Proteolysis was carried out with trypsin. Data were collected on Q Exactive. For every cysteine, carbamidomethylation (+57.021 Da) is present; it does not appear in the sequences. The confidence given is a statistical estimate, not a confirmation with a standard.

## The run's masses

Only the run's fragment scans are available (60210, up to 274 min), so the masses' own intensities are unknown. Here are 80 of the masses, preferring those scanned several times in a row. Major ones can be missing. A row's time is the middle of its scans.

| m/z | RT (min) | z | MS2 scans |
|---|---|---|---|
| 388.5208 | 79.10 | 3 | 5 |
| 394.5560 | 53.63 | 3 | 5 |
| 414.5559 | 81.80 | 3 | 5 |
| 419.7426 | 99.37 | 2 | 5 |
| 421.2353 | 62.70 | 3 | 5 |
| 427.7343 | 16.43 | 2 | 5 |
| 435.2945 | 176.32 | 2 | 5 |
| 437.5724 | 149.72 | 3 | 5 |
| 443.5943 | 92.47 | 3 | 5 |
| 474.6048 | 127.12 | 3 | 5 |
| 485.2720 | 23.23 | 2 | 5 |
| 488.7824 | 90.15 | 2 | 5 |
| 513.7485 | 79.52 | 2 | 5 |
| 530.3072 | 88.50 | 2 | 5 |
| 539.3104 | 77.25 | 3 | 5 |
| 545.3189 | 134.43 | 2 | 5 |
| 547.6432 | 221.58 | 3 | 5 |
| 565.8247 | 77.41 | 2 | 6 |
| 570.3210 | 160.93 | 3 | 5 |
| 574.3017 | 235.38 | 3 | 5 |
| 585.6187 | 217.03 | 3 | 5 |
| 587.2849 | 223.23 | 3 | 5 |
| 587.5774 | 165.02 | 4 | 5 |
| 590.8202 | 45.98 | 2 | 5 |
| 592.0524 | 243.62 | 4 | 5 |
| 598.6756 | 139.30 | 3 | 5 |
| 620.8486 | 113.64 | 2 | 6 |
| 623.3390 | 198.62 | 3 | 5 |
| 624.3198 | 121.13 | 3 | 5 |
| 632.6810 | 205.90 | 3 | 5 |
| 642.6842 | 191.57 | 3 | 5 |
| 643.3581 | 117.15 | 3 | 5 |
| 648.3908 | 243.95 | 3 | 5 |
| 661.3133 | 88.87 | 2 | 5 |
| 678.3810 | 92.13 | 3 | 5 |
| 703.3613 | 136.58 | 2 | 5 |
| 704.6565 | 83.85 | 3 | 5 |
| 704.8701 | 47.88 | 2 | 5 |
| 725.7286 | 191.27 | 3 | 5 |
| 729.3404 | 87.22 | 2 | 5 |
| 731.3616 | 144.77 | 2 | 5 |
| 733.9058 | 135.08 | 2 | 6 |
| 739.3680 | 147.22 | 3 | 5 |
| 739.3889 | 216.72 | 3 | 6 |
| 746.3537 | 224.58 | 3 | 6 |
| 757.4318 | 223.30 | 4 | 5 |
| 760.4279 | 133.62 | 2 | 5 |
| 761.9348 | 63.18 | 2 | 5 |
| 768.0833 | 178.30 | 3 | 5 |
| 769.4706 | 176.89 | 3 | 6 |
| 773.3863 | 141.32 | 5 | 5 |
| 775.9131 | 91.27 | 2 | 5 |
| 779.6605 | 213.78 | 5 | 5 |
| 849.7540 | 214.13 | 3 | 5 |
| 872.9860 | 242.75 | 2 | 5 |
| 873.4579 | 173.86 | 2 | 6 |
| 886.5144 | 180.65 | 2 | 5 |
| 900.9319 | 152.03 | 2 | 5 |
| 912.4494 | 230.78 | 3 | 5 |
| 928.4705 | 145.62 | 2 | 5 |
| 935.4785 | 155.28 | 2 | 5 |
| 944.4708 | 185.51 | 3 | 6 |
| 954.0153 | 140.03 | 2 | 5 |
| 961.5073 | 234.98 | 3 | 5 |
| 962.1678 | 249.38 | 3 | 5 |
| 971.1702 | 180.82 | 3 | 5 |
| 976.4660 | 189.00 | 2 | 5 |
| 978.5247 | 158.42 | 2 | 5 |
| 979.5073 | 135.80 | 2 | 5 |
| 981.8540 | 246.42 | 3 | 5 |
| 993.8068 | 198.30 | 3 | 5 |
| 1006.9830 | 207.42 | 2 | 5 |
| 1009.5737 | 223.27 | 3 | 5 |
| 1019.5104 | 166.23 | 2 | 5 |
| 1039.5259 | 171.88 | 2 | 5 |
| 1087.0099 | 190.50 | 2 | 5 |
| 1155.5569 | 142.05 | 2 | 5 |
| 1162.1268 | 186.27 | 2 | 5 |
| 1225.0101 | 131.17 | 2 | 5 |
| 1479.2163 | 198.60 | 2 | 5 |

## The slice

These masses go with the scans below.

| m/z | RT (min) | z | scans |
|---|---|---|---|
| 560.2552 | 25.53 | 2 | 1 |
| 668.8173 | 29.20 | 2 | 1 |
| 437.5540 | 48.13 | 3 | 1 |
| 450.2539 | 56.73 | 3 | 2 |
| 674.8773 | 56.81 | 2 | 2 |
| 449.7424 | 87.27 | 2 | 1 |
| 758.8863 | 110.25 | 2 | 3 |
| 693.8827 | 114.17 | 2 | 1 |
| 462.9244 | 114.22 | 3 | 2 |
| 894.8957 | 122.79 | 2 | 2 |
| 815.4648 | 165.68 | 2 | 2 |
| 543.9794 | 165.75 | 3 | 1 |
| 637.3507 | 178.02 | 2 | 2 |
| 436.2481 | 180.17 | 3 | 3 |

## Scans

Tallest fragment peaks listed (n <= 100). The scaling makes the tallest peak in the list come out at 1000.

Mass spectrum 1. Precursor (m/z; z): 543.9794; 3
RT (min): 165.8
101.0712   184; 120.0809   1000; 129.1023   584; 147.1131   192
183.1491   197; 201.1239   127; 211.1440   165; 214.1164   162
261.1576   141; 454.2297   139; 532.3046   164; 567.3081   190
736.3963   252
Ions assigned:
147.1131: y1
261.1576: y2
532.3046: y5
736.3963: y7
454.2297: b4
567.3081: b5
129.1023: y1-H2O
201.1239: a2
183.1491: internal PI-CO
211.1440: internal PI
101.0712: imm Q
120.0809: imm F
Proposed peptide: LDQPIILTGFSALNK
ID confidence: probable, 90%

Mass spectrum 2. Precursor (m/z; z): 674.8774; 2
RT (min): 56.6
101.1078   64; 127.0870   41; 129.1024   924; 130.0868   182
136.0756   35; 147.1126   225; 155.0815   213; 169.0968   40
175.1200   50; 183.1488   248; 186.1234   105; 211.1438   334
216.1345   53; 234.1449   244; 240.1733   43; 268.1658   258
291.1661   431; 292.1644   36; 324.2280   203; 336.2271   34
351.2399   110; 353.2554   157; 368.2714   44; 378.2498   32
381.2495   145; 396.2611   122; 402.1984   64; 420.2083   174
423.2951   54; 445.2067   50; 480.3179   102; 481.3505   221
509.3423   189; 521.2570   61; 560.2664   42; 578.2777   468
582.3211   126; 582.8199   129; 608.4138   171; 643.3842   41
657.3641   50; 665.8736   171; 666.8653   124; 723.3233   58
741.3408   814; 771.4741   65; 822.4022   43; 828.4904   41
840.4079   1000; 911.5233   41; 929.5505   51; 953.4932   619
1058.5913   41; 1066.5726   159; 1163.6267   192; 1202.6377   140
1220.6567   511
Ions assigned:
147.1126: y1
234.1449: y2
291.1661: y3
420.2083: y4
521.2570: y5
578.2777: y6
741.3408: y7
840.4079: y8
953.4932: y9
1066.5726: y10
1163.6267: y11
582.3211: y11^2+
1220.6567: y12
186.1234: b2
396.2611: b4
509.3423: b5
608.4138: b6
771.4741: b7
828.4904: b8
929.5505: b9
1058.5913: b10
1202.6377: b12
129.1024: y1-H2O
130.0868: y1-NH3
216.1345: y2-H2O
402.1984: y4-H2O
560.2664: y6-H2O
723.3233: y7-H2O
822.4022: y8-H2O
169.0968: b2-NH3
378.2498: b4-H2O
911.5233: b9-H2O
101.1078: a1
481.3505: a5
665.8736: prec-H2O^2+
127.0870: internal GP-CO
155.0815: internal GP
183.1488: internal PL-CO
211.1438: internal PL
268.1658: internal GPL
324.2280: internal PLI
381.2495: internal GPLI
423.2951: internal PLIV
643.3842: internal PLIVYG
136.0756: imm Y
582.8199: y11^2+ M+1
Proposed peptide: KGPLIVYGTEGSK
ID confidence: secure, 99%

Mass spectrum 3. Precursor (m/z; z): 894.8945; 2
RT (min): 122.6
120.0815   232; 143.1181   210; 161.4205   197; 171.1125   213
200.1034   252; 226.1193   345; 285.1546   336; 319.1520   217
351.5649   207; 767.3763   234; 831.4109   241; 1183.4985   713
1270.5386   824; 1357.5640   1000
Ions assigned:
767.3763: y6
1183.4985: y10
1270.5386: y11
1357.5640: y12
171.1125: b2
285.1546: b3
143.1181: a2
120.0815: imm F
Proposed peptide: VANFSSGEDDATFWSR
ID confidence: probable, 90%

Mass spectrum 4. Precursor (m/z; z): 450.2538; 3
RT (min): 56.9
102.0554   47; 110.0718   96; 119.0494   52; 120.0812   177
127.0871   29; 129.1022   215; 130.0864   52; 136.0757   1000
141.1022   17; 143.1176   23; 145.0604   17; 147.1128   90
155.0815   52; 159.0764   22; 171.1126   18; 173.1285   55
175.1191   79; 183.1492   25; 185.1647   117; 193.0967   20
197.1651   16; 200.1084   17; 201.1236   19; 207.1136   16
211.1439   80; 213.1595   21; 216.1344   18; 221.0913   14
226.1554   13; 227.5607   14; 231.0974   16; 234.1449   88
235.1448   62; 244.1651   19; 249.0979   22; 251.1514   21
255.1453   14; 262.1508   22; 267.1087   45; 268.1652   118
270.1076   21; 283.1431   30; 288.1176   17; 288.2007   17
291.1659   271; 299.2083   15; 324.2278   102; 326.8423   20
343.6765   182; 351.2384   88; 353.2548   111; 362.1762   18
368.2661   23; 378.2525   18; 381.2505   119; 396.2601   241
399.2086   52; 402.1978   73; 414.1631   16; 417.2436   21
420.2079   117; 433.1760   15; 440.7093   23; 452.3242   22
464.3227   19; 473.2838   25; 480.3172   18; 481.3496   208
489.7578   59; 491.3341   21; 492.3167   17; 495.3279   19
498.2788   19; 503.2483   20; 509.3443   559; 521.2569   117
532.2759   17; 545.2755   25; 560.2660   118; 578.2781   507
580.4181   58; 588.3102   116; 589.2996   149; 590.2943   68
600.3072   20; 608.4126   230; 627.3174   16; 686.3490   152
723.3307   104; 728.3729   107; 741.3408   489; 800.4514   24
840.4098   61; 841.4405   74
Same neutral mass as scan 2, in a different charge state and at about the same time. Shared peaks include scan 2's y1, y2, y3, y4, y5, y6, y7 and y8.
Ions assigned:
147.1128: y1
234.1449: y2
291.1659: y3
420.2079: y4
521.2569: y5
578.2781: y6
741.3408: y7
840.4098: y8
396.2601: b4
509.3443: b5
608.4126: b6
129.1022: y1-H2O
130.0864: y1-NH3
216.1344: y2-H2O
402.1978: y4-H2O
503.2483: y5-H2O
560.2660: y6-H2O
723.3307: y7-H2O
378.2525: b4-H2O
491.3341: b5-H2O
492.3167: b5-NH3
368.2661: a4
481.3496: a5
580.4181: a6
127.0871: internal GP-CO
145.0604: internal GS
155.0815: internal GP
159.0764: internal GT
183.1492: internal PL-CO
185.1647: internal IV-CO
193.0967: internal YG-CO
211.1439: internal PL
213.1595: internal IV
221.0913: internal YG
231.0974: internal TE
268.1652: internal GPL
270.1076: internal GTE-H2O
288.1176: internal GTE
324.2278: internal PLI
381.2505: internal GPLI
102.0554: imm E
136.0757: imm Y
Proposed peptide: KGPLIVYGTEGSK
ID confidence: secure, 99%

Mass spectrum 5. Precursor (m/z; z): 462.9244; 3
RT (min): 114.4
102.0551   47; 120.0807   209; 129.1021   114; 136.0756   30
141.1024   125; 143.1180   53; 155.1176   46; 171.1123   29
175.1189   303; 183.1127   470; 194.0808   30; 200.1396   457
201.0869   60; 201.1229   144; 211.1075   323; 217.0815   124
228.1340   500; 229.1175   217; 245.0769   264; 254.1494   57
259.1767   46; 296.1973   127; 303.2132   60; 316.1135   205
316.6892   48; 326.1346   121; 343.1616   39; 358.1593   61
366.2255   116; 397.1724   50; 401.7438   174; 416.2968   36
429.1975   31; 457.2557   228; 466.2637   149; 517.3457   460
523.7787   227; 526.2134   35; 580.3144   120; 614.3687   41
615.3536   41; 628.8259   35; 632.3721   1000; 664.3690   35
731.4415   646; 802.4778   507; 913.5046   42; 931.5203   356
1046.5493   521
Ions assigned:
175.1189: y1
303.2132: y2
416.2968: y3
517.3457: y4
259.1767: y4^2+
632.3721: y5
316.6892: y5^2+
731.4415: y6
366.2255: y6^2+
802.4778: y7
401.7438: y7^2+
931.5203: y8
466.2637: y8^2+
1046.5493: y9
523.7787: y9^2+
580.3144: y10^2+
228.1340: b2
913.5046: y8-H2O
628.8259: y11-NH3^2+
211.1075: b2-NH3
200.1396: a2
143.1180: internal AV-CO
171.1123: internal AV
201.0869: internal EA
201.1229: internal LD-CO
217.0815: internal DT
229.1175: internal LD
245.0769: internal DE
316.1135: internal DEA
343.1616: internal NLD
358.1593: internal LDE
429.1975: internal LDEA
102.0551: imm E
Proposed peptide: LNLDEAVDTLKR
ID confidence: secure, 99%

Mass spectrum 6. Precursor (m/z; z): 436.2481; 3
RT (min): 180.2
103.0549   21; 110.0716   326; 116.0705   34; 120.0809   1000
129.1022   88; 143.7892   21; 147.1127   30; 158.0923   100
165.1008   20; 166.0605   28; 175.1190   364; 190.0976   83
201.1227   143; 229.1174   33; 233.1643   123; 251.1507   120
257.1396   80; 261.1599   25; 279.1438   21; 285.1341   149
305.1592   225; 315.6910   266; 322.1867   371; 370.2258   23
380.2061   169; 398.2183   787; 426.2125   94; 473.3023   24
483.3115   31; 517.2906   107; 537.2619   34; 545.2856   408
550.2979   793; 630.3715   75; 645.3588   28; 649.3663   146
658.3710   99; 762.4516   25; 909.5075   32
Ions assigned:
175.1190: y1
322.1867: y2
550.2979: y4
649.3663: y5
762.4516: y6
261.1599: b2
398.2183: b3
545.2856: b4
658.3710: b5
158.0923: y1-NH3
305.1592: y2-NH3
380.2061: b3-H2O
233.1643: a2
370.2258: a3
517.2906: a4
630.3715: a5
201.1227: internal DI-CO
229.1174: internal DI
251.1507: internal IH
257.1396: internal HF-CO
285.1341: internal HF
110.0716: imm H
120.0809: imm F
Proposed peptide: FIHFIVDIFR
ID confidence: secure, 99%

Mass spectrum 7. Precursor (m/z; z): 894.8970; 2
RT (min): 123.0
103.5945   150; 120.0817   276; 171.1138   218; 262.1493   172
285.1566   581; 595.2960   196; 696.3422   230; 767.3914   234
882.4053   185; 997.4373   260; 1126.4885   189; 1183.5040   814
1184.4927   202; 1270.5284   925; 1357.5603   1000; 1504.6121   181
Same precursor as scan 3 and at about the same time. Recurring here: scan 3's b2, b3, y6, y10, y11 and y12.
Ions assigned:
262.1493: y2
595.2960: y4
696.3422: y5
767.3914: y6
882.4053: y7
997.4373: y8
1126.4885: y9
1183.5040: y10
1270.5284: y11
1357.5603: y12
1504.6121: y13
171.1138: b2
285.1566: b3
120.0817: imm F
Proposed peptide: VANFSSGEDDATFWSR
ID confidence: secure, 99%

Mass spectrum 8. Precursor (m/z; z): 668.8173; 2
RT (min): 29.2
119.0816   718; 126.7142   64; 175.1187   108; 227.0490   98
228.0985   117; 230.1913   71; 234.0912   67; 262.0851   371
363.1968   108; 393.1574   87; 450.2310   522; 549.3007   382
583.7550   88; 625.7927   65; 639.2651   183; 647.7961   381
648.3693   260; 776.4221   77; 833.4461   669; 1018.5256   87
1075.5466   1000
Ions assigned:
175.1187: y1
363.1968: y3
450.2310: y4
549.3007: y5
648.3693: y6
776.4221: y7
833.4461: y8
1018.5256: y10
1075.5466: y11
262.0851: b2
234.0912: a2
Proposed peptide: TCGGQGQVVSSTR
ID confidence: secure, 99%

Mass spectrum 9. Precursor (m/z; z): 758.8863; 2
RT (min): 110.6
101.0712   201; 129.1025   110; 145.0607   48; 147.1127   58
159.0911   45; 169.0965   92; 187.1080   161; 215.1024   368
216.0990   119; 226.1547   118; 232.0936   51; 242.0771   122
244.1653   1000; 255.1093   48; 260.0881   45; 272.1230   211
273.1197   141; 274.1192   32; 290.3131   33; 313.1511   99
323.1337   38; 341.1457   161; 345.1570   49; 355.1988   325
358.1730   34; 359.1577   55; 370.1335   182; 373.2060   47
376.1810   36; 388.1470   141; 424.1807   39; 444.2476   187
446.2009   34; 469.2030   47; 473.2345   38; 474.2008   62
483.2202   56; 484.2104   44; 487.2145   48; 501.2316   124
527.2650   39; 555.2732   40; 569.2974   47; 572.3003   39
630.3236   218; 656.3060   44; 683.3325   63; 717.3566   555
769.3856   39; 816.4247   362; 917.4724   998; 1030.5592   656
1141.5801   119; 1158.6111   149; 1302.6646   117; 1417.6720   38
Ions assigned:
147.1127: y1
244.1653: y2
373.2060: y3
444.2476: y4
630.3236: y5
717.3566: y6
816.4247: y7
917.4724: y8
1030.5592: y9
1158.6111: y10
1302.6646: y12
215.1024: b2
272.1230: b3
359.1577: b4
487.2145: b5
129.1025: y1-H2O
226.1547: y2-H2O
355.1988: y3-H2O
1141.5801: y10-NH3
341.1457: b4-H2O
469.2030: b5-H2O
683.3325: b7-H2O
187.1080: a2
145.0607: internal GS
216.0990: internal SQ
242.0771: internal DGS-H2O
255.1093: internal GSQ-H2O
260.0881: internal DGS
273.1197: internal GSQ
274.1192: internal SW
345.1570: internal SWA
388.1470: internal DGSQ
474.2008: internal SWAE
101.0712: imm Q
159.0911: imm W
Proposed peptide: VDGSQLTVSWAEPK
ID confidence: secure, 99%

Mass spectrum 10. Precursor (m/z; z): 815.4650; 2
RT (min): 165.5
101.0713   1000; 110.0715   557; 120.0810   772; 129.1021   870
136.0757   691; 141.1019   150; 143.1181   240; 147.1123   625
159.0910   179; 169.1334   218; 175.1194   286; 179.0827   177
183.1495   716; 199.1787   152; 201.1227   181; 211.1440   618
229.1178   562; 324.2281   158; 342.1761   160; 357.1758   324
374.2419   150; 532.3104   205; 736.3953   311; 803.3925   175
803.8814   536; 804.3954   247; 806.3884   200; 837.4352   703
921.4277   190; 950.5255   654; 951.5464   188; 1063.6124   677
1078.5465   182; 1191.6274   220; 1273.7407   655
Same neutral mass as scan 1, in a different charge state and at about the same time. The peaks in common include scan 1's y1, y5 and y7.
Ions assigned:
147.1123: y1
374.2419: y3
532.3104: y5
736.3953: y7
837.4352: y8
950.5255: y9
1063.6124: y10
1273.7407: y12
229.1178: b2
357.1758: b3
951.5464: b9
129.1021: y1-H2O
201.1227: a2
183.1495: internal PI-CO
211.1440: internal PI
324.2281: internal PII
101.0713: imm Q
120.0810: imm F
Proposed peptide: LDQPIILTGFSALNK
ID confidence: secure, 99%

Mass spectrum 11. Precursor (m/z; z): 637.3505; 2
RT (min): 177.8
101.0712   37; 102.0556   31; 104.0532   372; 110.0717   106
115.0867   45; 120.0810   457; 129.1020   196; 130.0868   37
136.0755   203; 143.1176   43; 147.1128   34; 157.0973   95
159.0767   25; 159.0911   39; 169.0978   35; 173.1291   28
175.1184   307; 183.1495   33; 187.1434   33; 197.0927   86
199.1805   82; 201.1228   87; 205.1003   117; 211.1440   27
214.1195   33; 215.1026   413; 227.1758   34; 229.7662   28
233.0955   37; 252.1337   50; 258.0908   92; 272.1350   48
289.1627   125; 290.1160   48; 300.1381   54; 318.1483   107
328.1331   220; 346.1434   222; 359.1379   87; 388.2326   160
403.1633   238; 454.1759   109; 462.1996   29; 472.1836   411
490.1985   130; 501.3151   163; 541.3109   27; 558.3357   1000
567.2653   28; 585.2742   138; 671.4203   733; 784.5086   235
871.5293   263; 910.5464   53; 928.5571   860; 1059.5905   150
Ions assigned:
175.1184: y1
289.1627: y2
388.2326: y3
501.3151: y4
558.3357: y5
671.4203: y6
784.5086: y7
871.5293: y8
928.5571: y9
1059.5905: y10
215.1026: b2
346.1434: b3
403.1633: b4
490.1985: b5
272.1350: y2-NH3
541.3109: y5-NH3
910.5464: y9-H2O
197.0927: b2-H2O
328.1331: b3-H2O
472.1836: b5-H2O
585.2742: b6-H2O
318.1483: a3
462.1996: a5
173.1291: internal SL-CO
199.1805: internal LI-CO
201.1228: internal SL
205.1003: internal TM-CO
214.1195: internal VN
227.1758: internal LI
233.0955: internal TM
290.1160: internal TMG
104.0532: imm M
Proposed peptide: (ac)-ATMGSLIGLVNR
ID confidence: secure, 99%

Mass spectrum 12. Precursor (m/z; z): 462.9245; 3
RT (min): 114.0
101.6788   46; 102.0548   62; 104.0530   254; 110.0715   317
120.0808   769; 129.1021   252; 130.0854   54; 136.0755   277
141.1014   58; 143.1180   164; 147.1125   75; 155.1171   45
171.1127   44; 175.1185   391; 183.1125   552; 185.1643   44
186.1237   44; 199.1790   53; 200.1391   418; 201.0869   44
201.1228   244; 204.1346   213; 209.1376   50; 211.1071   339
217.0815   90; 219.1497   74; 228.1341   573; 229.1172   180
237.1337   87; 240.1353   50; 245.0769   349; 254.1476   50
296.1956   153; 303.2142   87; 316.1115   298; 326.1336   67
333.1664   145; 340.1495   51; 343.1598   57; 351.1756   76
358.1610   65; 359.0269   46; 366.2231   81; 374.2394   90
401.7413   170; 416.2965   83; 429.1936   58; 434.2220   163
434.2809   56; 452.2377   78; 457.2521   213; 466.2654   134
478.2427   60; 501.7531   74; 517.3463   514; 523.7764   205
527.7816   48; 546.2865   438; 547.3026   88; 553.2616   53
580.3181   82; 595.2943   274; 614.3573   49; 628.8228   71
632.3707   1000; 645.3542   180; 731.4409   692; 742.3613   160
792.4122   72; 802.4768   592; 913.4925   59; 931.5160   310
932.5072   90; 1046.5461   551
Same precursor as scan 5 and at about the same time. Recurring here: that scan's y6^2+, y7, y7^2+, y8, y8^2+, y9, y9^2+ and y10^2+.
Ions assigned:
175.1185: y1
303.2142: y2
416.2965: y3
517.3463: y4
632.3707: y5
731.4409: y6
366.2231: y6^2+
802.4768: y7
401.7413: y7^2+
931.5160: y8
466.2654: y8^2+
1046.5461: y9
523.7764: y9^2+
580.3181: y10^2+
228.1341: b2
614.3573: y5-H2O
628.8228: y11-NH3^2+
211.1071: b2-NH3
200.1391: a2
457.2521: prec-NH3^3+
143.1180: internal AV-CO
171.1127: internal AV
201.0869: internal EA
201.1228: internal LD-CO
217.0815: internal DT
229.1172: internal LD
245.0769: internal DE
316.1115: internal DEA
340.1495: internal LDE-H2O
343.1598: internal NLD
358.1610: internal LDE
429.1936: internal LDEA
102.0548: imm E
Proposed peptide: LNLDEAVDTLKR
ID confidence: secure, 99%

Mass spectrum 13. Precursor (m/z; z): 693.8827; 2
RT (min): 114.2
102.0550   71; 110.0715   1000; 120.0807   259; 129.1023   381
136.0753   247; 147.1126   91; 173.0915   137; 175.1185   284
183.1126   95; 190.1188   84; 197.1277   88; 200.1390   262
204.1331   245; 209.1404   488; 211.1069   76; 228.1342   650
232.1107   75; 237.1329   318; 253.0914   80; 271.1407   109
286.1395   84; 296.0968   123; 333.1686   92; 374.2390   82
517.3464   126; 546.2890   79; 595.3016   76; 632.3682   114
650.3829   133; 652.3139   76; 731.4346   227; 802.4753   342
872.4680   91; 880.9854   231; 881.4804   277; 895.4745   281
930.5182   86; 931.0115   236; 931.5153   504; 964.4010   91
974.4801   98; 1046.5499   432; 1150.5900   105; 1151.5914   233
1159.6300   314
Same neutral mass as scan 5, at another charge and at about the same time. Recurring here: that scan's b2, y1, y4, y5, y6, y7, y8 and y9.
Ions assigned:
175.1185: y1
517.3464: y4
632.3682: y5
731.4346: y6
802.4753: y7
931.5153: y8
1046.5499: y9
1159.6300: y10
228.1342: b2
211.1069: b2-NH3
200.1390: a2
286.1395: internal AVD
102.0550: imm E
Proposed peptide: LNLDEAVDTLKR
ID confidence: secure, 99%

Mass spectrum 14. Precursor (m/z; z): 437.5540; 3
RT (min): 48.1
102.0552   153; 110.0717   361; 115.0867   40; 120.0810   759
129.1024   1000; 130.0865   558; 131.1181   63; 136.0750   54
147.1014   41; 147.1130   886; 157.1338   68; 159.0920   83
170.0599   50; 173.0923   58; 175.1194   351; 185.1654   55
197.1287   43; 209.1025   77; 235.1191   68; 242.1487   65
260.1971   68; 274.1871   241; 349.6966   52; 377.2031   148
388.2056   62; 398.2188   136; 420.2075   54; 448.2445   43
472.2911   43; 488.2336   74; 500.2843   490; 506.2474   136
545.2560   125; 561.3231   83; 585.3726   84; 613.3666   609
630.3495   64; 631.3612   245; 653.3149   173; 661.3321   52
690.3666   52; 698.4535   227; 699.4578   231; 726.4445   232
Ions assigned:
147.1130: y1
377.2031: y3
506.2474: y4
653.3149: y5
545.2560: b5
129.1024: y1-H2O
130.0865: y1-NH3
488.2336: y4-H2O
102.0552: imm E
120.0810: imm F
Proposed peptide: KTEGELFETEK
ID confidence: secure, 99%

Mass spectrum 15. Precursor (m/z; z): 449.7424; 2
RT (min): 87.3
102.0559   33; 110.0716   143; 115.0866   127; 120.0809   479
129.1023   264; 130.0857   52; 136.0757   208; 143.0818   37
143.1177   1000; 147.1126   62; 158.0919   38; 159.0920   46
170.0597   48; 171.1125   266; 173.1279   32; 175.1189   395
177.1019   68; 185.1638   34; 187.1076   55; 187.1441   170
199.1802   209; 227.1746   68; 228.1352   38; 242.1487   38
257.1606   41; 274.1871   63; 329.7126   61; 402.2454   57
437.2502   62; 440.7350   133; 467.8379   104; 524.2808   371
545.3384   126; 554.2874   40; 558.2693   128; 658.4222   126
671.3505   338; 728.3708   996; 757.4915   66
Ions assigned:
175.1189: y1
274.1871: y2
437.2502: y3
524.2808: y4
671.3505: y5
728.3708: y6
171.1125: b2
228.1352: b3
158.0919: y1-NH3
257.1606: y2-NH3
143.1177: a2
440.7350: prec-H2O^2+
120.0809: imm F
136.0757: imm Y
Proposed peptide: GLGFSYVR
ID confidence: secure, 99%

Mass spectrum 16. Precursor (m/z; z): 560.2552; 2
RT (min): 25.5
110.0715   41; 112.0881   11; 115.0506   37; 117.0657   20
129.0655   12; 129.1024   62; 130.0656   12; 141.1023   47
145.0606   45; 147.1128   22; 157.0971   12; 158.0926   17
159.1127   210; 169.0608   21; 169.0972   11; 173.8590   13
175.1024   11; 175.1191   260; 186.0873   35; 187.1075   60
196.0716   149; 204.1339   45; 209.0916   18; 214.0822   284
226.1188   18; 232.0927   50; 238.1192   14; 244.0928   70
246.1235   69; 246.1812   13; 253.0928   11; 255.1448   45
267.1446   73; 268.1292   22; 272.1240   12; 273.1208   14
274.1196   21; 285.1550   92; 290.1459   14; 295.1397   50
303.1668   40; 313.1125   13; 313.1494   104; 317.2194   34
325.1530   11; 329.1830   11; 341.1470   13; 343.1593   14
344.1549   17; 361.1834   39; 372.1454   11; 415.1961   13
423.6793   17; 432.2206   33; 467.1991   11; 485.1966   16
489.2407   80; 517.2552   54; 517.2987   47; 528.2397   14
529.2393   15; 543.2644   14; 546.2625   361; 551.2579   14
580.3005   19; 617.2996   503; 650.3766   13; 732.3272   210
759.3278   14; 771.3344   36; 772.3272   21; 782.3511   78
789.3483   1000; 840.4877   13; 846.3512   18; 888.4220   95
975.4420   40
Ions assigned:
175.1191: y1
290.1459: y2
361.1834: y3
432.2206: y4
489.2407: y5
546.2625: y6
617.2996: y7
732.3272: y8
789.3483: y9
888.4220: y10
975.4420: y11
145.0606: b2
232.0927: b3
759.3278: b10
158.0926: y1-NH3
273.1208: y2-NH3
344.1549: y3-NH3
415.1961: y4-NH3
529.2393: y6-NH3
771.3344: y9-H2O
772.3272: y9-NH3
214.0822: b3-H2O
313.1494: b4-H2O
485.1966: b6-H2O
117.0657: a2
115.0506: internal GG
129.0655: internal AG
129.1024: internal VG-CO
157.0971: internal VG
159.1127: internal SV-CO
169.0972: internal SV-H2O
186.0873: internal AGG
187.1075: internal SV
244.0928: internal GDA
272.1240: internal VGD
343.1593: internal VGDA
112.0881: imm R-NH3
Proposed peptide: GSSVGDAGGAADR
ID confidence: secure, 99%

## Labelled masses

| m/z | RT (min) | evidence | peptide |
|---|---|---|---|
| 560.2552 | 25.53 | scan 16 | GSSVGDAGGAADR |
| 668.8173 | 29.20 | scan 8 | TCGGQGQVVSSTR |
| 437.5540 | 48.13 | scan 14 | KTEGELFETEK |
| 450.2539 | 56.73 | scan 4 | KGPLIVYGTEGSK |
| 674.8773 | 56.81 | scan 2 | KGPLIVYGTEGSK |
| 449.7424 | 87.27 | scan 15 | GLGFSYVR |
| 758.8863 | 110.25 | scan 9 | VDGSQLTVSWAEPK |
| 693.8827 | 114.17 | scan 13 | LNLDEAVDTLKR |
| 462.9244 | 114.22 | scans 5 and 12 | LNLDEAVDTLKR |
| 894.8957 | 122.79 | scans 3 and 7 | VANFSSGEDDATFWSR |
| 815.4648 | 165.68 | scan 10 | LDQPIILTGFSALNK |
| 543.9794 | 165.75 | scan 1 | LDQPIILTGFSALNK |
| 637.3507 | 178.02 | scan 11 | (ac)-ATMGSLIGLVNR |
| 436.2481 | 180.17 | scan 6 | FIHFIVDIFR |